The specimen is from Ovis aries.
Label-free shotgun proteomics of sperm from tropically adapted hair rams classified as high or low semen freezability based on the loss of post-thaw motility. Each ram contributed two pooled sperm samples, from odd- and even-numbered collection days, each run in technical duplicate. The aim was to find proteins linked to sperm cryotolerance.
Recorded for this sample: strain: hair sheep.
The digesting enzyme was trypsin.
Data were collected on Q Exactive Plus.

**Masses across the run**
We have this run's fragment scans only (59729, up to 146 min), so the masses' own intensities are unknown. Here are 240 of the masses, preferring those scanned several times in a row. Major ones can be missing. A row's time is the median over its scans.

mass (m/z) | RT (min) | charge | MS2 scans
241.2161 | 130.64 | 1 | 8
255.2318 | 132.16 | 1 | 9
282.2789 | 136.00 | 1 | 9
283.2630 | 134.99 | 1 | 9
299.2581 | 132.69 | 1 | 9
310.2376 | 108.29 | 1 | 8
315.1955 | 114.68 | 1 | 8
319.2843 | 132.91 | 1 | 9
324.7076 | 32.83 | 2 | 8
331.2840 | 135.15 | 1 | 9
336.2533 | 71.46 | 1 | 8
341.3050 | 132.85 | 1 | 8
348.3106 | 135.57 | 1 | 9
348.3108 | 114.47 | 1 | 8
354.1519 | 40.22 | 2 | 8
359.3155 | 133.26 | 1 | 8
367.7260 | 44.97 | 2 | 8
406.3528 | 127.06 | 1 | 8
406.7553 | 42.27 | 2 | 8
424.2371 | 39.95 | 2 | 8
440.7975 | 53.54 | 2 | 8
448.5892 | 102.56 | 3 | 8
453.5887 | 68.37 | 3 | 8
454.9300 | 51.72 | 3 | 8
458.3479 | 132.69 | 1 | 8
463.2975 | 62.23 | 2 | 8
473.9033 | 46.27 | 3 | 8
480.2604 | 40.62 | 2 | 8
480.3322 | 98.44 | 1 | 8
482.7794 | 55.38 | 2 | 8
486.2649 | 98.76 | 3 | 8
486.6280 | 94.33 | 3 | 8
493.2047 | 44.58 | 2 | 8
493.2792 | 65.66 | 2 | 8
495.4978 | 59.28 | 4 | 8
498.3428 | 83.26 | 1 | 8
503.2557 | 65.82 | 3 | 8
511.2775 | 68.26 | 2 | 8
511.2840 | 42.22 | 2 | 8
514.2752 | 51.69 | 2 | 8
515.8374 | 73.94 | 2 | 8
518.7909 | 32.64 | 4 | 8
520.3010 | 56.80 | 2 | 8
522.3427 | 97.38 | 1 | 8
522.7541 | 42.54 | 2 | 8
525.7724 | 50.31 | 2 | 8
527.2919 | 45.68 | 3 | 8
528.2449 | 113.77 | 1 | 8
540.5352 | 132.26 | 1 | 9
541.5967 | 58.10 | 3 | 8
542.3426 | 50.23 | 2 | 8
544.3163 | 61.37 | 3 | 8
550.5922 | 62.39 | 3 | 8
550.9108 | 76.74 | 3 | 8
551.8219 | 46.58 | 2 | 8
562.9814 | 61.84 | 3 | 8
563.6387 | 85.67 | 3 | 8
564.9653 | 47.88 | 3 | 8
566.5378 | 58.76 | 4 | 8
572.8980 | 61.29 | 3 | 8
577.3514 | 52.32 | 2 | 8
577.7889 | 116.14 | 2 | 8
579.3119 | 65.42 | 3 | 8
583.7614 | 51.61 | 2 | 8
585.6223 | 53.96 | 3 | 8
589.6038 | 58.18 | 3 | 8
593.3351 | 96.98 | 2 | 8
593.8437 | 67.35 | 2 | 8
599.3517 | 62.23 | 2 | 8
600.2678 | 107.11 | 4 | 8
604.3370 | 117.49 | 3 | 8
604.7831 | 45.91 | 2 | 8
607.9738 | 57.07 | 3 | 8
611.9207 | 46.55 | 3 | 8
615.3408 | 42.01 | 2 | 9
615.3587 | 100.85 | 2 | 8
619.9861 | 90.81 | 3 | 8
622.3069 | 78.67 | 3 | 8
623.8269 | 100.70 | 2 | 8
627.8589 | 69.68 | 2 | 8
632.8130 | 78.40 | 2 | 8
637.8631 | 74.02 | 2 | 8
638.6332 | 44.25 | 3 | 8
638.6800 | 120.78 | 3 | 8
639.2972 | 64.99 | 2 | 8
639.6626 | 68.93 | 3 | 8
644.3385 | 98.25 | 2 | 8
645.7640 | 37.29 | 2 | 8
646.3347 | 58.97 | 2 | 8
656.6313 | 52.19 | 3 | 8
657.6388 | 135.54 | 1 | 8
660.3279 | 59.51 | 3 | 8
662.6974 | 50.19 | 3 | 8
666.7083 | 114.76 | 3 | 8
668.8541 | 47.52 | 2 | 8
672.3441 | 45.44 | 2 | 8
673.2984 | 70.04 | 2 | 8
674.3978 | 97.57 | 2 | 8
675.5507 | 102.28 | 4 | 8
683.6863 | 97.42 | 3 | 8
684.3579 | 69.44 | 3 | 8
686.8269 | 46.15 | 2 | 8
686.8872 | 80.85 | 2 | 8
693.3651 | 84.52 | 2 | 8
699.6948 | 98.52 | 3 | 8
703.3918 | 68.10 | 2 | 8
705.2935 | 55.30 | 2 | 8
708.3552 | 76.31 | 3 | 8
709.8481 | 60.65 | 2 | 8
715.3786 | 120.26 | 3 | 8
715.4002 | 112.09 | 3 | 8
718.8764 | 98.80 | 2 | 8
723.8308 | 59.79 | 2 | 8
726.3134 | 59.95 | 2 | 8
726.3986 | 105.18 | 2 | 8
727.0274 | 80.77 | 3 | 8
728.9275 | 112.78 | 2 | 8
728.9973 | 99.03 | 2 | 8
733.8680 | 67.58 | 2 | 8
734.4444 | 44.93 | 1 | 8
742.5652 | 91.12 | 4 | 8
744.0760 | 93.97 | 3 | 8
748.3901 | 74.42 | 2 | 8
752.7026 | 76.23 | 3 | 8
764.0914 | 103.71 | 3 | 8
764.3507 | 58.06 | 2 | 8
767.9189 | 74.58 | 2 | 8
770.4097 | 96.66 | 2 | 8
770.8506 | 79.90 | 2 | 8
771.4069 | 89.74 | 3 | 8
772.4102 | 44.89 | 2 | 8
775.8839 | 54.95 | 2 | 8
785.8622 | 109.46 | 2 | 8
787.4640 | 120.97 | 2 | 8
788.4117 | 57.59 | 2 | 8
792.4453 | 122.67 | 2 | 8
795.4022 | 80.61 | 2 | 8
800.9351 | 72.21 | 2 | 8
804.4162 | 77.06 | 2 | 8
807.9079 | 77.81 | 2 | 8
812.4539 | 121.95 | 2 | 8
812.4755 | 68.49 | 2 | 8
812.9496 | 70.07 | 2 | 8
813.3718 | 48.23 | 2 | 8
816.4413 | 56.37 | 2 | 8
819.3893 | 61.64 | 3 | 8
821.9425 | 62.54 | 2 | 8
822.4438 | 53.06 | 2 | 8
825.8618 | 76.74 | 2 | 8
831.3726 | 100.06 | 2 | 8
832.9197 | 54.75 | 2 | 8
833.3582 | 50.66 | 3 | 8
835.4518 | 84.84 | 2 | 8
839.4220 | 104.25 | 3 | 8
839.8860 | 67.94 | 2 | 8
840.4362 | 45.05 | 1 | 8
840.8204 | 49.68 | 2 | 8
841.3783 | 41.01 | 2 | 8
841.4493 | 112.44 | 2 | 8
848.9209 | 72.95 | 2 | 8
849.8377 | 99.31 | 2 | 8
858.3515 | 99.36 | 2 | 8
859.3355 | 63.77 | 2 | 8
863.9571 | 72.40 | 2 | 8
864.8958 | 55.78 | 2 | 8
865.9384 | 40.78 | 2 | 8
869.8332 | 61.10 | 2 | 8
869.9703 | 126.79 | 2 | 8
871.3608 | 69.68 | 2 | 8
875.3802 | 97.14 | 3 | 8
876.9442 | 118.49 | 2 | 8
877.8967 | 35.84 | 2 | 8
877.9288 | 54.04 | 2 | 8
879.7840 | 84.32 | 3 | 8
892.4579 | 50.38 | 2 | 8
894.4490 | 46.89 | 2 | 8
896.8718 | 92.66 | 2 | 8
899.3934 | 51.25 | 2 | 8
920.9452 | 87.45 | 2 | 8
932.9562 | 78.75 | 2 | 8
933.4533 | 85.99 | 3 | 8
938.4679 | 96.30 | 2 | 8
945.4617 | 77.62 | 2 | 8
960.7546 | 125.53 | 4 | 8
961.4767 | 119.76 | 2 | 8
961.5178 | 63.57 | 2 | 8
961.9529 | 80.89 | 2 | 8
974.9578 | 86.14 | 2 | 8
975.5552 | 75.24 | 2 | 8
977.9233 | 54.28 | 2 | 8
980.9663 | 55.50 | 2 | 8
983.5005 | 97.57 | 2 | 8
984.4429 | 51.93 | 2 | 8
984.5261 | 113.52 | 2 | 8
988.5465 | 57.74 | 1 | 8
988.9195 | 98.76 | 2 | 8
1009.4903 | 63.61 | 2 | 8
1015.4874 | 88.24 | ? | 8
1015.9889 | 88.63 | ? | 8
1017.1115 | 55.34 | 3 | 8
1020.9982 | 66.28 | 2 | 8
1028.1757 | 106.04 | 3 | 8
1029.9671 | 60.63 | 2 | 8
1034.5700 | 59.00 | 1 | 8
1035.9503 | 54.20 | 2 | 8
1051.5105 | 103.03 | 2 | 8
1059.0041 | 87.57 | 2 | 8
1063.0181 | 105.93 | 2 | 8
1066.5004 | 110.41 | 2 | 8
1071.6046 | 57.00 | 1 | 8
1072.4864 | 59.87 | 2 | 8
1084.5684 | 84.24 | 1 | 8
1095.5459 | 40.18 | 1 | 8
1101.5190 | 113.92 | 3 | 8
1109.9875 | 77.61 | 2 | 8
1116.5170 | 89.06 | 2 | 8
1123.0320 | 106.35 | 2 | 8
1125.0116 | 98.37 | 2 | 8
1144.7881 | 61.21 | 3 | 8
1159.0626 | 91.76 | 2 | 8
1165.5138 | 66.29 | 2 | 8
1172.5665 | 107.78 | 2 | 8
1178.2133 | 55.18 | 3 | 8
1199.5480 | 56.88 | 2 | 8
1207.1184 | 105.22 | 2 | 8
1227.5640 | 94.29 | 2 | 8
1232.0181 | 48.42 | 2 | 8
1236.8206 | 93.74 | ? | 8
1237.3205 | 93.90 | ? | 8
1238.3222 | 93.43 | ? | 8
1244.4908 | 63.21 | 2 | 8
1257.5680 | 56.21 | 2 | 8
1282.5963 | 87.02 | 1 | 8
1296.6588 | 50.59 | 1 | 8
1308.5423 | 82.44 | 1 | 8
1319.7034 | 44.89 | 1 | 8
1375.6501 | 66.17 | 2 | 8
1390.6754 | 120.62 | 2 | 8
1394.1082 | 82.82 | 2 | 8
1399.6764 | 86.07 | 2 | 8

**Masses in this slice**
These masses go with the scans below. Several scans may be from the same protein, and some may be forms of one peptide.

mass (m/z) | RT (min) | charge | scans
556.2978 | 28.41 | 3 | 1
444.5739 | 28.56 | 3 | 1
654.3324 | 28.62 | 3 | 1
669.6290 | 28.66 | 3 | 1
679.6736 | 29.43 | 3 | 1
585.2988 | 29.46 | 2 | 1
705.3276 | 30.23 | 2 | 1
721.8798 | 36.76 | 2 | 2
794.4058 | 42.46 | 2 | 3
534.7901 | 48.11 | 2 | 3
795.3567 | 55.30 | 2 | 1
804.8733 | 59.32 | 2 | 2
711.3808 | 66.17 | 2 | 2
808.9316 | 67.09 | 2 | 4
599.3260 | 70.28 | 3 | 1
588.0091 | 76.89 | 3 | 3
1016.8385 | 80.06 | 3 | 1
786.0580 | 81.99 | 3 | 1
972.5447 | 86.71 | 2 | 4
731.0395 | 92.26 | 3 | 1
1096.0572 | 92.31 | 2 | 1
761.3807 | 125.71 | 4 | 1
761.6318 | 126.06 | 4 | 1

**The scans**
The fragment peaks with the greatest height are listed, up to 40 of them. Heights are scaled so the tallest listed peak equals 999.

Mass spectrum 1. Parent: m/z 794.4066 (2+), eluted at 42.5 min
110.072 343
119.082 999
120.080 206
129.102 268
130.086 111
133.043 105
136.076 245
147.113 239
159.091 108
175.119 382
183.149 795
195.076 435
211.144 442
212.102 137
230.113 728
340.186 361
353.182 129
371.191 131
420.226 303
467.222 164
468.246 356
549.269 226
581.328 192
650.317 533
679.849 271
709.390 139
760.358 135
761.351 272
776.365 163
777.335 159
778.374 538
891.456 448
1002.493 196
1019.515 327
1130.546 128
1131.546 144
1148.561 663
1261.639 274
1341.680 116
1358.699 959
Peak identities: 147.113 y(1) +K | 420.226 y(3) +C(cam)L | 549.269 y(4) +E | 650.317 y(5) +T | 778.374 y(6) +Q | 891.456 y(7) +L | 1019.515 y(8) +Q | 1148.561 y(9) +E | 1261.639 y(10) +L | 1358.699 y(11) +P | 679.849 y(11)++ | 230.113 b(2) +TQ | 129.102 y(1)-H2O | 130.086 y(1)-NH3 | 760.358 y(6)-H2O | 761.351 y(6)-NH3 | 1002.493 y(8)-NH3 | 1130.546 y(9)-H2O | 1131.546 y(9)-NH3 | 1341.680 y(11)-NH3 | 212.102 b(2)-H2O | 183.149 int. PL-CO | 211.144 int. PL | 340.186 int. PLE | 353.182 int. LEQ-H2O | 371.191 int. LEQ | 468.246 int. QPLE | 581.328 int. PLEQL | 709.390 int. PLEQLQ | 133.043 Imm-C(cam)
Likeliest peptide: TQPLEQLQTEC(cam)LK (99%)
Source protein: Fibrous sheath interacting protein 2 (FSIP2, A0AC11DI83)

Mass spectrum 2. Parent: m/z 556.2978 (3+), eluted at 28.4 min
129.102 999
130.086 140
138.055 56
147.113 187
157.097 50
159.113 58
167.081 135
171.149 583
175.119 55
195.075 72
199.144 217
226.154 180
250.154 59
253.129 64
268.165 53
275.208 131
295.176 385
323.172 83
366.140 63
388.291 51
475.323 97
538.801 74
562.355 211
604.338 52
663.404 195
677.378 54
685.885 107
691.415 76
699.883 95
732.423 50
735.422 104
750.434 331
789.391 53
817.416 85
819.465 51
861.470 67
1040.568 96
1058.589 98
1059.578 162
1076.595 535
Peak identities: 147.113 y(1) +K | 275.208 y(2) +K | 388.291 y(3) +L | 475.323 y(4) +S | 562.355 y(5) +S | 663.404 y(6) +T | 750.434 y(7) +S | 1076.595 y(10) +PTQ | 538.801 y(10)++ | 199.144 b(2) +VV | 366.140 b(3) +S(ph) | 789.391 b(7) | 129.102 y(1)-H2O | 130.086 y(1)-NH3 | 732.423 y(7)-H2O | 861.470 y(8)-NH3 | 1058.589 y(10)-H2O | 685.885 y(13)-H3PO4++ | 735.422 y(14)-H3PO4++ | 268.165 b(3)-H3PO4 | 691.415 b(7)-H3PO4 | 819.465 b(8)-H3PO4 | 171.149 a(2) | 226.154 int. PK
Likeliest peptide: VVS(ph)PKPTQSTSSLKK (99%)
Source protein: Fibrous sheath interacting protein 2 (FSIP2, A0AC11DI83)

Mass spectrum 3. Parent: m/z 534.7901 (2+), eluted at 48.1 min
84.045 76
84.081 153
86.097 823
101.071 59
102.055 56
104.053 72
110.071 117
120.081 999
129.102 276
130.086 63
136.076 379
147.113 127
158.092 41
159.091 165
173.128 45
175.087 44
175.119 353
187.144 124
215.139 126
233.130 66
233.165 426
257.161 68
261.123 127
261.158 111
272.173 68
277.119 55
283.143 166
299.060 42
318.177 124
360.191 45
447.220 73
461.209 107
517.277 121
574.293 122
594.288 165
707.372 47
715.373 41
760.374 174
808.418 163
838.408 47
Peak identities: 147.113 y(1) +K | 318.177 y(3) +GN | 447.220 y(4) +E | 594.288 y(5) +F | 707.372 y(6) +I | 261.158 b(2) +FI | 808.418 b(7) | 129.102 y(1)-H2O | 130.086 y(1)-NH3 | 233.165 a(2) | 187.144 int. IT-CO | 215.139 int. IT | 277.119 int. FE | 84.045 Imm-E-H2O | 84.081 Imm-K-NH3 | 86.097 Imm-L/I | 102.055 Imm-E | 120.081 Imm-F
Likeliest peptide: FITIFEGNK (99%)
Source protein: Fibrous sheath interacting protein 2 (FSIP2, A0AC11DI83)

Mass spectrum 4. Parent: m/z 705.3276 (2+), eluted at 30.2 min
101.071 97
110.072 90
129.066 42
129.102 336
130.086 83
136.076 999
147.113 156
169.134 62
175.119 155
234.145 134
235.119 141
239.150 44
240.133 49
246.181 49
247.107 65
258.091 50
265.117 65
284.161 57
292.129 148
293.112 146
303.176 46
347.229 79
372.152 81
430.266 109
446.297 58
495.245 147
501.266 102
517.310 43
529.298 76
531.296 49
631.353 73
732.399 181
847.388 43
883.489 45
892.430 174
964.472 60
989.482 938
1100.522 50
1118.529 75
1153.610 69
Peak identities: 175.119 y(1) +R | 303.176 y(2) +Q | 517.310 y(4) +TL | 631.353 y(5) +N | 732.399 y(6) +T | 892.430 y(7) +C(cam) | 989.482 y(8) +P | 495.245 y(8)++ | 1118.529 y(9) +E | 129.066 b(2) +GA | 292.129 b(3) +Y | 1100.522 y(9)-H2O | 101.071 a(2) | 258.091 int. PC(cam) | 265.117 int. YE-CO | 293.112 int. YE | 136.076 Imm-Y
Likeliest peptide: GAYEPC(cam)TNTLQR (99%)
Source protein: Fibrous sheath interacting protein 2 (FSIP2, A0AC11DI83)
Further peaks fit a co-eluting peptide: KQDAGTYTVVTVK, charge 2, m/z 705.38; its peaks: 147.113 y(1) | 246.181 y(2) | 347.229 y(3) | 446.297 y(4) | 964.472 b(9) | 1153.610 y(11)

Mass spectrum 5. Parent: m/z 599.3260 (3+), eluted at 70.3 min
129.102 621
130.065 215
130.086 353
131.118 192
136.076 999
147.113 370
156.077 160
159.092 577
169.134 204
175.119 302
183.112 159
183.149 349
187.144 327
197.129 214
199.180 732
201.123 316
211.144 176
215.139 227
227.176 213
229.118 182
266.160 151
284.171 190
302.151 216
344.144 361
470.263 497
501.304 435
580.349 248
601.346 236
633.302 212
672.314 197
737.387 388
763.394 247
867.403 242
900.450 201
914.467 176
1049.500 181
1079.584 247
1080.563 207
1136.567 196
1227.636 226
Peak identities: 147.113 y(1) +K | 737.387 y(6) | 1079.584 y(9) +TQL | 227.176 b(2) +LL | 129.102 y(1)-H2O | 130.086 y(1)-NH3 | 199.180 a(2)
Likeliest peptide: LLDDIFTQLHQEPVK (90%)
Source protein: Fibrous sheath interacting protein 2 (FSIP2, A0AC11DI83)

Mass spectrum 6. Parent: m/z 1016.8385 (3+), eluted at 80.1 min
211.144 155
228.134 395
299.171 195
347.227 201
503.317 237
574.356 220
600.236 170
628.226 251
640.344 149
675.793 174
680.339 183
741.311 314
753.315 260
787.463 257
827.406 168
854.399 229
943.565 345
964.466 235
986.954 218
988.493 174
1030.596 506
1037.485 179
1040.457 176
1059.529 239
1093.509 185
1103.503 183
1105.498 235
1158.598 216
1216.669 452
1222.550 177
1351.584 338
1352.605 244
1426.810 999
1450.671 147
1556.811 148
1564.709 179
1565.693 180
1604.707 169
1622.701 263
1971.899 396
Peak identities: nothing assigned
Likeliest peptide: none found
Seems to contain ions of: NLASDDSYITPYFNVEEEHFSTYGPR, charge 3, m/z 1017.79; its peaks: 228.134 b(2) | 299.171 b(3) | 680.339 y(6) | 827.406 y(7) | 964.466 y(8) | 1093.509 y(9) | 1222.550 y(10) | 1351.584 y(11) | 1564.709 y(13) | 1971.899 y(16)

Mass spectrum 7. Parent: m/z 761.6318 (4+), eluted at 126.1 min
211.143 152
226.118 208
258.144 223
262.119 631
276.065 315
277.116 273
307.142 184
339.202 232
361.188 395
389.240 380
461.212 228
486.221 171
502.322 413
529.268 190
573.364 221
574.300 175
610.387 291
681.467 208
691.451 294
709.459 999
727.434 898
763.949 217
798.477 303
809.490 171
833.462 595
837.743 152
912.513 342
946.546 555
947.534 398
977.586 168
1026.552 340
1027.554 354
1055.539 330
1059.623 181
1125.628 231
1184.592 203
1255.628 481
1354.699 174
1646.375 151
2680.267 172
Peak identities: 389.240 y(3) +LEK | 502.322 y(4) +I | 573.364 y(5) +A | 809.490 y(7) +VH | 1055.539 y(9) +DM | 1184.592 y(10) +E | 1255.628 y(11) +A | 1354.699 y(12) +V | 610.387 b(6) | 709.459 b(7) +V | 258.144 y(2)-H2O | 691.451 b(7)-H2O | 681.467 a(7) | 486.221 int. PSTAE
Likeliest peptide: KPLIASVPSTAESMC(cam)DVAEDMVHAILEK picked at isotope +2 (90%)
Source protein: Fibrous sheath interacting protein 2 (FSIP2, A0AC11DI83)

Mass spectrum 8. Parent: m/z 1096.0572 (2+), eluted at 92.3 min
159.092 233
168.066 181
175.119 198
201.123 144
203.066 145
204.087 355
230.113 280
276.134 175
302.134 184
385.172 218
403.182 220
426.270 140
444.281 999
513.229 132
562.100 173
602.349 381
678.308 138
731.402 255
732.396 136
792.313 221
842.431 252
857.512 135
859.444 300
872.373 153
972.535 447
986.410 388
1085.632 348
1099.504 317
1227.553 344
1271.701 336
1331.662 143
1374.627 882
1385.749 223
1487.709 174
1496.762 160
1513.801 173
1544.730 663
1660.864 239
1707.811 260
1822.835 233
Peak identities: 444.281 y(4) | 602.349 y(6) +GT | 859.444 y(8) +QE | 972.535 y(9) +L | 1085.632 y(10) +L | 1271.701 y(11) +W | 1385.749 y(12) +N | 1513.801 y(13) +Q | 1660.864 y(14) +F | 203.066 b(2) +SD | 302.134 b(3) +V | 403.182 b(4) +T | 678.308 b(6) +QF | 426.270 y(4)-H2O | 842.431 y(8)-NH3 | 1496.762 y(13)-NH3 | 385.172 b(4)-H2O | 513.229 b(5)-H2O | 201.123 int. VT | 230.113 int. TQ | 276.134 int. QF | 159.092 Imm-W
Likeliest peptide: SDVTQFQNWLLQEGTPSIK (99%)
Source protein: Fibrous sheath interacting protein 2 (FSIP2, A0AC11DI83)

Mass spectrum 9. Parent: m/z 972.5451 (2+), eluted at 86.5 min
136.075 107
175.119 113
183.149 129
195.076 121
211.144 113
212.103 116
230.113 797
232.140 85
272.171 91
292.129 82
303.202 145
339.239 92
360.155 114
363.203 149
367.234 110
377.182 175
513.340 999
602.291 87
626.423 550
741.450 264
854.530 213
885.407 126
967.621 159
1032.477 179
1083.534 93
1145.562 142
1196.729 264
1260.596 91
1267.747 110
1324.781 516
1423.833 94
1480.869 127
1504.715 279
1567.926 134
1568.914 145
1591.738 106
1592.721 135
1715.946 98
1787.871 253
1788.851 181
Peak identities: 303.202 y(3) +GVK | 513.340 y(5) +PL | 626.423 y(6) +L | 741.450 y(7) +D | 854.530 y(8) +L | 967.621 y(9) +L | 1196.729 y(11) +TQ | 1267.747 y(12) +A | 1324.781 y(13) +G | 1480.869 y(15) +GV | 230.113 b(2) +TQ | 377.182 b(3) +F | 212.103 b(2)-H2O | 360.155 b(3)-NH3 | 602.291 b(6)-H2O | 183.149 int. LP-CO | 211.144 int. LP | 292.129 int. FSG | 367.234 int. PLGV
Likeliest peptide: TQFSGVGATQLLDLPLGVK (99%)
Source protein: Fibrous sheath interacting protein 2 (FSIP2, A0AC11DI83)

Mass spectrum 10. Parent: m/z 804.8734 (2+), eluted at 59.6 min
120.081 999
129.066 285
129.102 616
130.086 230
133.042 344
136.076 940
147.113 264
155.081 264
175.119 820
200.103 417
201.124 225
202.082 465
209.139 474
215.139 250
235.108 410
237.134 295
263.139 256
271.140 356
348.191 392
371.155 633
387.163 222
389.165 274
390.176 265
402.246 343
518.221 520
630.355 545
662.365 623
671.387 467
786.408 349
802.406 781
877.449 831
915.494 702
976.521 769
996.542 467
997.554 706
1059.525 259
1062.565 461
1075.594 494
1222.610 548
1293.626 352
Peak identities: 175.119 y(1) +R | 402.246 y(3) +IN | 630.355 y(5) +LD | 802.406 y(7) +GD | 915.494 y(8) +L | 1062.565 y(9) +F | 1293.626 y(11) +AC(cam) | 202.082 b(2) +NS | 387.163 b(4) +NA | 120.081 Imm-F | 133.042 Imm-C(cam)
Likeliest peptide: NSNAC(cam)FLGDLDINR (99%)
Source protein: Fibrous sheath interacting protein 2 (FSIP2, A0AC11DI83)

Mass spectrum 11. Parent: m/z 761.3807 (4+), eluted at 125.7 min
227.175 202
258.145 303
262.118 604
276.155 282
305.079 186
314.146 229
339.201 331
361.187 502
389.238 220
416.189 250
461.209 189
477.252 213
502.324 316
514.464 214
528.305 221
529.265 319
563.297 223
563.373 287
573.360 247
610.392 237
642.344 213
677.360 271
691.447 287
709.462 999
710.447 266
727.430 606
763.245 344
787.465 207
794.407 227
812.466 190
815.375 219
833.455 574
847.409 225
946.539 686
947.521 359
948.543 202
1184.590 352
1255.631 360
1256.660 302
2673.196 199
Peak identities: 276.155 y(2) +EK | 389.238 y(3) +L | 502.324 y(4) +I | 573.360 y(5) +A | 1184.590 y(10) | 1255.631 y(11) +A | 815.375 y(14)++ +C(cam)DV | 610.392 b(6) | 709.462 b(7) +V | 847.409 b(24)+++ | 258.145 y(2)-H2O | 691.447 b(7)-H2O
Likeliest peptide: KPLIASVPSTAESMC(cam)DVAEDMVHAILEK picked at isotope +1 (90%)
Source protein: Fibrous sheath interacting protein 2 (FSIP2, A0AC11DI83)

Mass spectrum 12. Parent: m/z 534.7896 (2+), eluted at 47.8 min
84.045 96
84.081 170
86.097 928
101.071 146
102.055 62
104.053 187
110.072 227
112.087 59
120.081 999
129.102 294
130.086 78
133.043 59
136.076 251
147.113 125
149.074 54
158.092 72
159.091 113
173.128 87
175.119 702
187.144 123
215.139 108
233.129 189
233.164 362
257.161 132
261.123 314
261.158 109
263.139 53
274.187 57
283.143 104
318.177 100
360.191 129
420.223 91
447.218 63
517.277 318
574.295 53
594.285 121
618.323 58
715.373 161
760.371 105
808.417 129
The same precursor as scan 3 and at about the same time. Shared peaks include scan 3's b(2), b(7), y(1), y(3), y(4) and y(5).
Peak identities: 147.113 y(1) +K | 318.177 y(3) +GN | 447.218 y(4) +E | 594.285 y(5) +F | 261.158 b(2) +FI | 808.417 b(7) | 129.102 y(1)-H2O | 130.086 y(1)-NH3 | 233.164 a(2) | 84.045 Imm-E-H2O | 84.081 Imm-K-NH3 | 86.097 Imm-L/I | 102.055 Imm-E | 120.081 Imm-F
Likeliest peptide: FITIFEGNK (99%)
Source protein: Fibrous sheath interacting protein 2 (FSIP2, A0AC11DI83)

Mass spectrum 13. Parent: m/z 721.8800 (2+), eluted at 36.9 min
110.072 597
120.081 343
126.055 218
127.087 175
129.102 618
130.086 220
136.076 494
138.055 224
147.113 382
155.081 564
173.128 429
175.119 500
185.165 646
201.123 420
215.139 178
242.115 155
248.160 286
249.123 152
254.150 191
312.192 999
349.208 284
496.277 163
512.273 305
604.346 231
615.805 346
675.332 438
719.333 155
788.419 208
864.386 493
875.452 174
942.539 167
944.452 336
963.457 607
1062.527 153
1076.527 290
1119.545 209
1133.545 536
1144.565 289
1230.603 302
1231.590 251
Peak identities: 147.113 y(1) +K | 248.160 y(2) +T | 349.208 y(3) +T | 512.273 y(4) +Y | 675.332 y(5) +Y | 788.419 y(6) +L | 875.452 y(7) +S | 1076.527 y(9) +SN | 1133.545 y(10) +G | 1230.603 y(11) +P | 615.805 y(11)++ | 129.102 y(1)-H2O | 130.086 y(1)-NH3 | 185.165 a(2) | 242.115 int. PGS | 136.076 Imm-Y
Likeliest peptide: VIPGSNSLYYTTK (99%)
Source protein: Fibrous sheath interacting protein 2 (FSIP2, A0AC11DI83)

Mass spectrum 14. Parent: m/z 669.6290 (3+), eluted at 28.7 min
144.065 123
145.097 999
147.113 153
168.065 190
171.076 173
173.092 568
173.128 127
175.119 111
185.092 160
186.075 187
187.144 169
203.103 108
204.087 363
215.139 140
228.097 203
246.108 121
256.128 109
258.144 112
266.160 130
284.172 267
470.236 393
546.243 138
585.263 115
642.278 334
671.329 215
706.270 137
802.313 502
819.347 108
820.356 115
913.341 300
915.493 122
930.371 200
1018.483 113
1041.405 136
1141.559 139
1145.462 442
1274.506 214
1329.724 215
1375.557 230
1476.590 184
Peak identities: 147.113 y(1) +K | 284.172 y(2) +H | 470.236 y(4) +GE | 585.263 y(5) +D | 642.278 y(6) +G | 802.313 y(7) +C(cam) | 930.371 y(8) +Q | 1145.462 y(10) +SQ | 1274.506 y(11) +E | 1375.557 y(12) +T | 1476.590 y(13) +T | 173.092 b(2) +TA | 266.160 y(2)-H2O | 913.341 y(8)-NH3 | 1041.405 y(9)-NH3 | 256.128 b(3)-H2O | 145.097 a(2) | 185.092 int. TT-H2O | 187.144 int. LT-CO | 203.103 int. TT | 215.139 int. LT | 228.097 int. TSG-H2O | 246.108 int. TSG | 258.144 int. SGL
Likeliest peptide: TATSGLTTESQQC(cam)GDGEHK (99%)
Source protein: Fibrous sheath interacting protein 2 (FSIP2, A0AC11DI83)

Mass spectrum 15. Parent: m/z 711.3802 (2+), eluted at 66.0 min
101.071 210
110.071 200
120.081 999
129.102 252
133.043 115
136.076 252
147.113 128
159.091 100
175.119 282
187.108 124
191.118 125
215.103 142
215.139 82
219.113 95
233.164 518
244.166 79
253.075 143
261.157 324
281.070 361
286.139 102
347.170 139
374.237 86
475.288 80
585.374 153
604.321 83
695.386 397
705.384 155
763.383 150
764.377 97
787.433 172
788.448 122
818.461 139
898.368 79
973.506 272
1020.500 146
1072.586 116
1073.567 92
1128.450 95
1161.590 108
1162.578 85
Peak identities: 147.113 y(1) +K | 374.237 y(3) +IN | 475.288 y(4) +T | 604.321 y(5) +E | 705.384 y(6) +T | 818.461 y(7) +I | 261.157 b(2) +FL | 1161.590 b(10) | 129.102 y(1)-H2O | 233.164 a(2) | 120.081 Imm-F
Likeliest peptide: FLEDVITETINK (99%)
Source protein: Fibrous sheath interacting protein 2 (FSIP2, A0AC11DI83)

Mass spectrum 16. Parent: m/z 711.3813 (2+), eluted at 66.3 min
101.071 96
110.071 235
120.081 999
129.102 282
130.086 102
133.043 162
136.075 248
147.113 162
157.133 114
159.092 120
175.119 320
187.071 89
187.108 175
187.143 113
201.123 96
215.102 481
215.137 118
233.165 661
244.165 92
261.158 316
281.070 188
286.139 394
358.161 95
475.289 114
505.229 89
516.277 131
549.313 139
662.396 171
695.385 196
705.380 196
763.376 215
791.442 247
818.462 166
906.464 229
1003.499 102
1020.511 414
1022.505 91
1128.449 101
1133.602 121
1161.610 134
The same precursor as scan 15 and at about the same time. The peaks in common include that scan's b(2), b(10), y(1), y(4), y(6) and y(7).
Peak identities: 147.113 y(1) +K | 475.289 y(4) +TIN | 705.380 y(6) +TE | 818.462 y(7) +I | 261.158 b(2) +FL | 505.229 b(4) +ED | 1161.610 b(10) | 129.102 y(1)-H2O | 130.086 y(1)-NH3 | 233.165 a(2) | 358.161 int. LED | 120.081 Imm-F
Likeliest peptide: FLEDVITETINK (99%)
Source protein: Fibrous sheath interacting protein 2 (FSIP2, A0AC11DI83)
Further peaks fit a co-eluting peptide: VDALNDEINFLR, charge 2, m/z 709.87; its peaks: 175.119 y(1) | 215.102 b(2) | 286.139 b(3) | 549.313 y(4) | 662.396 y(5) | 791.442 y(6) | 906.464 y(7) | 1020.511 y(8) | 1133.602 y(9)

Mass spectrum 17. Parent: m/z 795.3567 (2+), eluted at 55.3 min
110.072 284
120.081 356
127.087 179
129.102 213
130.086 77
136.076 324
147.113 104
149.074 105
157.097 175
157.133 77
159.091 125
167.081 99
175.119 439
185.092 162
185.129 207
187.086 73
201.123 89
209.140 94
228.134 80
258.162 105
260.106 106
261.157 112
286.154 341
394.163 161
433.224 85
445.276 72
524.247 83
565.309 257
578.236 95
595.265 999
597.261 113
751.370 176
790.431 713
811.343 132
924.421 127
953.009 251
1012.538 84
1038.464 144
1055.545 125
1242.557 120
Peak identities: 175.119 y(1) +R | 595.265 y(4) +PYC(cam) | 811.343 y(6) +TD | 924.421 y(7) +L | 1038.464 y(8) +N | 1242.557 y(10) +GF | 185.092 b(2) +PS | 578.236 y(4)-NH3 | 167.081 b(2)-H2O | 157.097 a(2) | 228.134 int. NL | 120.081 Imm-F | 136.076 Imm-Y
Likeliest peptide: PSYGFNLTDPYC(cam)R (99%)
Source protein: Fibrous sheath interacting protein 2 (FSIP2, A0AC11DI83)

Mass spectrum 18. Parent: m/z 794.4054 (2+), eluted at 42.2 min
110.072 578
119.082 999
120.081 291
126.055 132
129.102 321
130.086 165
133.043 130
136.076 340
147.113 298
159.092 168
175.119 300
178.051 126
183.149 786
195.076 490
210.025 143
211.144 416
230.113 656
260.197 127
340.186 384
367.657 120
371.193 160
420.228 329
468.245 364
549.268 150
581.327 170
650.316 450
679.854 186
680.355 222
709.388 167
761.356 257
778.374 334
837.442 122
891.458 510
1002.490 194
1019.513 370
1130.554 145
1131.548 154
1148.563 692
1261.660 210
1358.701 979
The same precursor as scan 1 and at about the same time. Recurring here: scan 1's y(5), y(6), y(7), y(8), y(9), y(10), y(11) and y(11)++.
Peak identities: 147.113 y(1) +K | 260.197 y(2) +L | 420.228 y(3) +C(cam) | 549.268 y(4) +E | 650.316 y(5) +T | 778.374 y(6) +Q | 891.458 y(7) +L | 1019.513 y(8) +Q | 1148.563 y(9) +E | 1261.660 y(10) +L | 1358.701 y(11) +P | 679.854 y(11)++ | 230.113 b(2) +TQ | 129.102 y(1)-H2O | 130.086 y(1)-NH3 | 761.356 y(6)-NH3 | 1002.490 y(8)-NH3 | 1130.554 y(9)-H2O | 1131.548 y(9)-NH3 | 183.149 int. PL-CO | 211.144 int. PL | 340.186 int. PLE | 371.193 int. LEQ | 468.245 int. QPLE | 581.327 int. PLEQL | 709.388 int. PLEQLQ | 133.043 Imm-C(cam) | 680.355 y(11)++ 13C
Likeliest peptide: TQPLEQLQTEC(cam)LK (99%)
Source protein: Fibrous sheath interacting protein 2 (FSIP2, A0AC11DI83)

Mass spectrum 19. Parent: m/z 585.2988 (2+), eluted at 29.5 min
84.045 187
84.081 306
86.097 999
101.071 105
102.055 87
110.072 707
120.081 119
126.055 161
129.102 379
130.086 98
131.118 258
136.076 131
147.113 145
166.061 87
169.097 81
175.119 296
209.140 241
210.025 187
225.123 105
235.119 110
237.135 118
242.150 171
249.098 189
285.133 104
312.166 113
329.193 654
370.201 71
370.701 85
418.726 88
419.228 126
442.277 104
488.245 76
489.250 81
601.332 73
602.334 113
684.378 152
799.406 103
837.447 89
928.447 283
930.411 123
Peak identities: 175.119 y(1) +R | 329.193 y(3) +PG | 442.277 y(4) +I | 684.378 y(6) +NQ | 799.406 y(7) +D | 928.447 y(8) +E | 242.150 b(2) +LQ | 312.166 y(3)-NH3 | 225.123 b(2)-NH3 | 84.045 Imm-E-H2O | 86.097 Imm-L/I | 101.071 Imm-Q | 102.055 Imm-E
Likeliest peptide: LQEDNQIPGR (99%)
Source protein: Fibrous sheath interacting protein 2 (FSIP2, A0AC11DI83)

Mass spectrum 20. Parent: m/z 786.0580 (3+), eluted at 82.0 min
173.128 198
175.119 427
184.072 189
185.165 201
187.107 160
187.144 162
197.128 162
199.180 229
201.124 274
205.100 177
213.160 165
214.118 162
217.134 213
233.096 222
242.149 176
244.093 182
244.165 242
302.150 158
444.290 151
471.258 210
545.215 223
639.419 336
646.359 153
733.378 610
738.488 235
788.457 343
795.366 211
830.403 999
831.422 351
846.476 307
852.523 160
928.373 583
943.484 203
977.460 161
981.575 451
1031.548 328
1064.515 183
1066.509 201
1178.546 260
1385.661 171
Peak identities: 244.165 y(2) +PK | 928.373 y(8) | 639.419 b(6) | 738.488 b(7) +V | 852.523 b(8) +N | 981.575 b(9) +E | 471.258 y(5)-H3PO4 | 830.403 y(8)-H3PO4 | 1178.546 y(11)-H3PO4
Likeliest peptide: KVANLIVNEVSNFPFDSAS(ph)PK (75%); KVANLIVNEVSNFPFDS(ph)ASPK (15%); other (10%)
The site of the modification is ambiguous.
Source protein: Fibrous sheath interacting protein 2 (FSIP2, A0AC11DI83)

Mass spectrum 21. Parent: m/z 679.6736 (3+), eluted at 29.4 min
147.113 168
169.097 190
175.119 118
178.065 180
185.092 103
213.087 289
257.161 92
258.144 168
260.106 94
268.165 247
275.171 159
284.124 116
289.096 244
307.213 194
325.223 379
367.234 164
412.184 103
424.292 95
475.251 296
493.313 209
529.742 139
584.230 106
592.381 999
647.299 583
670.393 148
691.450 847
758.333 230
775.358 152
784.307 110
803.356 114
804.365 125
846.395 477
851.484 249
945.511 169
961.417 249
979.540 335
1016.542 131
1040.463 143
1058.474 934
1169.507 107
Peak identities: 147.113 y(1) +K | 275.171 y(2) +Q | 475.251 y(4) +AE | 647.299 y(6) +GD | 775.358 y(7) +Q | 846.395 y(8) +A | 961.417 y(9) +D | 1058.474 y(10) +P | 529.742 y(10)++ | 325.223 b(3) +KPV | 493.313 b(5) +PA | 592.381 b(6) +V | 691.450 b(7) +V | 851.484 b(8) +C(cam) | 979.540 b(9) +Q | 257.161 y(2)-H2O | 258.144 y(2)-NH3 | 758.333 y(7)-NH3 | 1040.463 y(10)-H2O | 1169.507 y(11)-NH3 | 307.213 b(3)-H2O | 169.097 int. PA | 185.092 int. PD-CO | 213.087 int. PD | 260.106 int. VC(cam) | 268.165 int. VPA | 284.124 int. PDA | 289.096 int. C(cam)Q | 367.234 int. VPAV | 412.184 int. QPDA | 584.230 int. PDAQGD
Likeliest peptide: KPVPAVVC(cam)QPDAQGDAEQK (99%)
Source protein: Fibrous sheath interacting protein 2 (FSIP2, A0AC11DI83)

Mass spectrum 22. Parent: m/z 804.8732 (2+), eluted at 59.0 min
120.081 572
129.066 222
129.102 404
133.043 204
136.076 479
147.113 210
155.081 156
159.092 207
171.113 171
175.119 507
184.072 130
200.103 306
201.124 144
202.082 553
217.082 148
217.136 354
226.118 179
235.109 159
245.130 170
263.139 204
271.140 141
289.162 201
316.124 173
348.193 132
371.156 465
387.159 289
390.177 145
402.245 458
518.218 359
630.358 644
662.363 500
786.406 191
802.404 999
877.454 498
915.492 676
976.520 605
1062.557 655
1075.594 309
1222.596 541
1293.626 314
Same precursor as scan 10. Shared peaks include that scan's b(4), y(1), y(3), y(5), y(7), y(8), y(9) and y(11).
Peak identities: 175.119 y(1) +R | 289.162 y(2) +N | 402.245 y(3) +I | 630.358 y(5) +LD | 802.404 y(7) +GD | 915.492 y(8) +L | 1062.557 y(9) +F | 1222.596 y(10) +C(cam) | 1293.626 y(11) +A | 202.082 b(2) +NS | 316.124 b(3) +N | 387.159 b(4) +A | 184.072 b(2)-H2O | 171.113 int. LG | 120.081 Imm-F | 133.043 Imm-C(cam)
Likeliest peptide: NSNAC(cam)FLGDLDINR (99%)
Source protein: Fibrous sheath interacting protein 2 (FSIP2, A0AC11DI83)

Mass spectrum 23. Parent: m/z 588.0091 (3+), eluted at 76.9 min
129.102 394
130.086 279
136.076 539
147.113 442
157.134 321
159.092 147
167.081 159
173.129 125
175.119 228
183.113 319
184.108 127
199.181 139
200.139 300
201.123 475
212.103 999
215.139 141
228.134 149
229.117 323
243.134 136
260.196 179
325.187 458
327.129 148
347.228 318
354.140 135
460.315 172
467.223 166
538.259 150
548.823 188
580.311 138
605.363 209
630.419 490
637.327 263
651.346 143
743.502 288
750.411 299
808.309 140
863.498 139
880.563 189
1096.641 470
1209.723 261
Peak identities: 147.113 y(1) +K | 260.196 y(2) +I | 347.228 y(3) +S | 460.315 y(4) +I | 630.419 y(6) +AV | 743.502 y(7) +L | 880.563 y(8) +H | 1096.641 y(10) +SE | 548.823 y(10)++ | 1209.723 y(11) +I | 605.363 y(11)++ | 229.117 b(2) +ID | 129.102 y(1)-H2O | 130.086 y(1)-NH3 | 201.123 a(2) | 184.108 int. PN-CO | 200.139 int. NI-CO | 212.103 int. PN | 228.134 int. NI | 325.187 int. PNI | 327.129 int. DPN | 354.140 int. SEH | 467.223 int. ISEH
Likeliest peptide: IDPNIISEHLAVISIK (99%)
Source protein: Fibrous sheath interacting protein 2 (FSIP2, A0AC11DI83)

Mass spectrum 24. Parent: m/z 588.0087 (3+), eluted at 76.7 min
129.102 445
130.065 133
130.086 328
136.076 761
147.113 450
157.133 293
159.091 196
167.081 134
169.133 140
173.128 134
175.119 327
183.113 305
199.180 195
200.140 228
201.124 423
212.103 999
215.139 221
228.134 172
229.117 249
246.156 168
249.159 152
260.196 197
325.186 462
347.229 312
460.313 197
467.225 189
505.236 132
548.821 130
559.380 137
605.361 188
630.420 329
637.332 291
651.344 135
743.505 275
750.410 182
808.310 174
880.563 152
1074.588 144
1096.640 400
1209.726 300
The same precursor as scan 23 and at about the same time. Shared peaks include that scan's y(4), y(6), y(7), y(8), y(10), y(10)++, y(11) and y(11)++.
Peak identities: 147.113 y(1) +K | 260.196 y(2) +I | 347.229 y(3) +S | 460.313 y(4) +I | 559.380 y(5) +V | 630.420 y(6) +A | 743.505 y(7) +L | 880.563 y(8) +H | 1096.640 y(10) +SE | 548.821 y(10)++ | 1209.726 y(11) +I | 605.361 y(11)++ | 229.117 b(2) +ID | 129.102 y(1)-H2O | 130.086 y(1)-NH3 | 201.124 a(2) | 325.186 int. PNI | 467.225 int. ISEH
Likeliest peptide: IDPNIISEHLAVISIK (99%)
Source protein: Fibrous sheath interacting protein 2 (FSIP2, A0AC11DI83)

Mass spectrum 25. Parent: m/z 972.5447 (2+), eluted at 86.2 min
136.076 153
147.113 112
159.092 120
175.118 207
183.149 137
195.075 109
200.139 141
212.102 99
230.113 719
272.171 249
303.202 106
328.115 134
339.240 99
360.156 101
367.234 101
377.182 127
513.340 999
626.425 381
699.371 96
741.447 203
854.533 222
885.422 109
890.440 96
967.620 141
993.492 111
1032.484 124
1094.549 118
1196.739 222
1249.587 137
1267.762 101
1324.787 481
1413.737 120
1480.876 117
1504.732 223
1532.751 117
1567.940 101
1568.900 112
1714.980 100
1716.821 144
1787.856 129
The same precursor as scan 9 and at about the same time. The peaks in common include that scan's y(5), y(6), y(7), y(8), y(9), y(12), y(13) and y(15).
Peak identities: 147.113 y(1) +K | 303.202 y(3) +GV | 513.340 y(5) +PL | 626.425 y(6) +L | 741.447 y(7) +D | 854.533 y(8) +L | 967.620 y(9) +L | 1267.762 y(12) +ATQ | 1324.787 y(13) +G | 1480.876 y(15) +GV | 1714.980 y(17) +FS | 230.113 b(2) +TQ | 377.182 b(3) +F | 212.102 b(2)-H2O | 360.156 b(3)-NH3 | 1413.737 b(14)-H2O | 367.234 int. PLGV
Likeliest peptide: TQFSGVGATQLLDLPLGVK (99%)
Source protein: Fibrous sheath interacting protein 2 (FSIP2, A0AC11DI83)

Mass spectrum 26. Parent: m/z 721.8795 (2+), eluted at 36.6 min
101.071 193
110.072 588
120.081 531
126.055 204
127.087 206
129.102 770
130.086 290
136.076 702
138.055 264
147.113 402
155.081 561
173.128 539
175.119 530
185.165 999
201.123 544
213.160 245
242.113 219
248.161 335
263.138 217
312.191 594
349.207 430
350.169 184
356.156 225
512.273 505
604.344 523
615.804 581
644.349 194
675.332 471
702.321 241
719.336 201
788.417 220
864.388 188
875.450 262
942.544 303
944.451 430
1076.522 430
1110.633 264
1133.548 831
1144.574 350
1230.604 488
The same precursor as scan 13 and at about the same time. Recurring here: scan 13's y(4), y(5), y(6), y(7), y(9), y(10), y(11) and y(11)++.
Peak identities: 147.113 y(1) +K | 248.161 y(2) +T | 349.207 y(3) +T | 512.273 y(4) +Y | 675.332 y(5) +Y | 788.417 y(6) +L | 875.450 y(7) +S | 1076.522 y(9) +SN | 1133.548 y(10) +G | 1230.604 y(11) +P | 615.804 y(11)++ | 213.160 b(2) +VI | 129.102 y(1)-H2O | 130.086 y(1)-NH3 | 185.165 a(2) | 127.087 int. PG-CO | 155.081 int. PG | 173.128 int. SL-CO | 201.123 int. SL | 242.113 int. PGS | 356.156 int. PGSN | 136.076 Imm-Y
Likeliest peptide: VIPGSNSLYYTTK (99%)
Source protein: Fibrous sheath interacting protein 2 (FSIP2, A0AC11DI83)

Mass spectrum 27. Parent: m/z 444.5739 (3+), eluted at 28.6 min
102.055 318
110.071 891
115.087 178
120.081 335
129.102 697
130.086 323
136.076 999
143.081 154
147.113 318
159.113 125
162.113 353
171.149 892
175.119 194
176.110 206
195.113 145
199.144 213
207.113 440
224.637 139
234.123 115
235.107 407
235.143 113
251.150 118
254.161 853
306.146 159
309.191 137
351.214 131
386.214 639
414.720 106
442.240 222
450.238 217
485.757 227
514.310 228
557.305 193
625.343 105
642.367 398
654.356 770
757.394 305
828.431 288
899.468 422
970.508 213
Peak identities: 175.119 y(1) +R | 386.214 y(3) +PN | 514.310 y(4) +K | 642.367 y(5) +Q | 757.394 y(6) +D | 828.431 y(7) +A | 414.720 y(7)++ | 899.468 y(8) +A | 450.238 y(8)++ | 970.508 y(9) +A | 485.757 y(9)++ | 199.144 b(2) +VV | 625.343 y(5)-NH3 | 557.305 b(6)-H2O | 171.149 a(2) | 115.087 int. AA-CO | 143.081 int. AA | 207.113 int. YA-CO | 235.107 int. YA | 306.146 int. YAA | 136.076 Imm-Y
Likeliest peptide: VVYAAADQKPNR (99%)
Source protein: Fibrous sheath interacting protein 2 (FSIP2, A0AC11DI83)

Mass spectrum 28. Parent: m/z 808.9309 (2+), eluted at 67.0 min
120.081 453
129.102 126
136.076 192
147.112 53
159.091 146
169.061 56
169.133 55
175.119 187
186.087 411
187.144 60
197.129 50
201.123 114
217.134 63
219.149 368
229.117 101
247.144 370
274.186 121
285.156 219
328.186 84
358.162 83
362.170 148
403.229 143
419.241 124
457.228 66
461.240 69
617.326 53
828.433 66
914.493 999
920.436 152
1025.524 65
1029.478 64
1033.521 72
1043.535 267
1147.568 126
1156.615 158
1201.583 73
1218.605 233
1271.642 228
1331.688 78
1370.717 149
Peak identities: 175.119 y(1) +R | 419.241 y(3) +PF | 920.436 y(7) | 1033.521 y(8) +I | 1147.568 y(9) +N | 1218.605 y(10) +A | 1331.688 y(11) +I | 186.087 b(2) +AN | 285.156 b(3) +V | 1201.583 y(10)-NH3 | 169.061 b(2)-NH3 | 120.081 Imm-F
Likeliest peptide: ANVIANINNC(cam)LPFR picked at isotope +1 (90%)

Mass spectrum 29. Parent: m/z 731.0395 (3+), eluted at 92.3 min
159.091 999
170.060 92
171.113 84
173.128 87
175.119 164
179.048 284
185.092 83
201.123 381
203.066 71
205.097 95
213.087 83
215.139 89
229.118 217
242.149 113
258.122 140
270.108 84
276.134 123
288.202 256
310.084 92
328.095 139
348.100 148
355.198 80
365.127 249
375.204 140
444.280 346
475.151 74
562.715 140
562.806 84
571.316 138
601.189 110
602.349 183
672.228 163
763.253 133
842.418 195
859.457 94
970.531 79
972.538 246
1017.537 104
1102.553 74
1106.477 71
Same neutral mass as scan 8, in a different charge state and at about the same time. Recurring here: scan 8's b(2), y(4), y(6), y(8) and y(9).
Peak identities: 444.280 y(4) | 602.349 y(6) +GT | 859.457 y(8) +QE | 972.538 y(9) +L | 203.066 b(2) +SD | 1106.477 b(9) | 842.418 y(8)-NH3 | 159.091 Imm-W
Likeliest peptide: SDVTQFQNWLLQEGTPSIK (90%)
Source protein: Fibrous sheath interacting protein 2 (FSIP2, A0AC11DI83)

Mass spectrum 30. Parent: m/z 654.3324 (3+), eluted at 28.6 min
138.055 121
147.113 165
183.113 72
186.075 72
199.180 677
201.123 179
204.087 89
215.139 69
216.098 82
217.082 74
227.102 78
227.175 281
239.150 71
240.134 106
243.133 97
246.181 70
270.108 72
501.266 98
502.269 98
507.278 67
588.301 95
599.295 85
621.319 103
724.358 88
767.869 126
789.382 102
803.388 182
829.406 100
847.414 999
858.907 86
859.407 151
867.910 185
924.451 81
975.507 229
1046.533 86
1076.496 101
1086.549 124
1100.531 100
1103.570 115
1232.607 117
Peak identities: 147.113 y(1) +K | 246.181 y(2) +V | 507.278 y(5) +SSS | 621.319 y(6) +N | 847.414 y(8) +PE | 975.507 y(9) +K | 1103.570 y(10) +Q | 1232.607 y(11) +E | 724.358 y(13)++ +SQ | 767.869 y(14)++ +S | 803.388 y(15)++ +A | 867.910 y(16)++ +E | 924.451 y(17)++ +L | 227.175 b(2) +IL | 829.406 y(8)-H2O | 1086.549 y(10)-NH3 | 858.907 y(16)-H2O++ | 199.180 a(2) | 215.139 int. LE-CO | 216.098 int. SQ | 227.102 int. PE | 243.133 int. LE | 859.407 y(16)-H2O++ 13C
Likeliest peptide: ILEASSQEQKPENSSSVK (99%)
Source protein: Fibrous sheath interacting protein 2 (FSIP2, A0AC11DI83)

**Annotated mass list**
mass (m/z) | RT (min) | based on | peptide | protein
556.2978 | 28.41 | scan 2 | VVS(ph)PKPTQSTSSLKK | FSIP2
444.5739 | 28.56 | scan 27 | VVYAAADQKPNR | FSIP2
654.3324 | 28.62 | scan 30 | ILEASSQEQKPENSSSVK | FSIP2
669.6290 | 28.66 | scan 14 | TATSGLTTESQQC(cam)GDGEHK | FSIP2
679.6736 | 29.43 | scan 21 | KPVPAVVC(cam)QPDAQGDAEQK | FSIP2
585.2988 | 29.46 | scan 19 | LQEDNQIPGR | FSIP2
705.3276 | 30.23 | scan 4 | GAYEPC(cam)TNTLQR | FSIP2
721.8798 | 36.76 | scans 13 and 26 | VIPGSNSLYYTTK | FSIP2
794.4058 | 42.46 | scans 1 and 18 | TQPLEQLQTEC(cam)LK | FSIP2
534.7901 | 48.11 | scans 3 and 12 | FITIFEGNK | FSIP2
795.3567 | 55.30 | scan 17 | PSYGFNLTDPYC(cam)R | FSIP2
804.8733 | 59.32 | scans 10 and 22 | NSNAC(cam)FLGDLDINR | FSIP2
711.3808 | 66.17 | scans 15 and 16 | FLEDVITETINK | FSIP2
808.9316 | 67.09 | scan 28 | ANVIANINNC(cam)LPFR picked at isotope +1 | -
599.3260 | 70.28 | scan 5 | LLDDIFTQLHQEPVK | FSIP2
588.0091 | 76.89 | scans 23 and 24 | IDPNIISEHLAVISIK | FSIP2
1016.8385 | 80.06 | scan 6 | unlabelled | -
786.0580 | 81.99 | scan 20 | KVANLIVNEVSNFPFDSAS(ph)PK (site uncertain) | FSIP2
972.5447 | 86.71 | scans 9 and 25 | TQFSGVGATQLLDLPLGVK | FSIP2
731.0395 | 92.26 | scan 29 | SDVTQFQNWLLQEGTPSIK | FSIP2
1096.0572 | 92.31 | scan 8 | SDVTQFQNWLLQEGTPSIK | FSIP2
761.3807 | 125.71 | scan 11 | KPLIASVPSTAESMC(cam)DVAEDMVHAILEK picked at isotope +1 | FSIP2
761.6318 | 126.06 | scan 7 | KPLIASVPSTAESMC(cam)DVAEDMVHAILEK picked at isotope +2 | FSIP2

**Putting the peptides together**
- Scans 1, 2, 3, 4, 5, 7, 8, 9, 10, 11, 12, 13, 14, 15, 16, 17, 18, 19, 20, 21, 22, 23, 24, 25, 26, 27, 29 and 30: 19 peptides of Fibrous sheath interacting protein 2 (FSIP2, A0AC11DI83). These scans cover residues 19-56, 59-71, 79-91, 169-197, 348-371, 382-400, 804-831, 938-952, 5816-5827, 6488-6522, 6566-6594, 6732-6746 and 6856-6882 of its 6942 residues.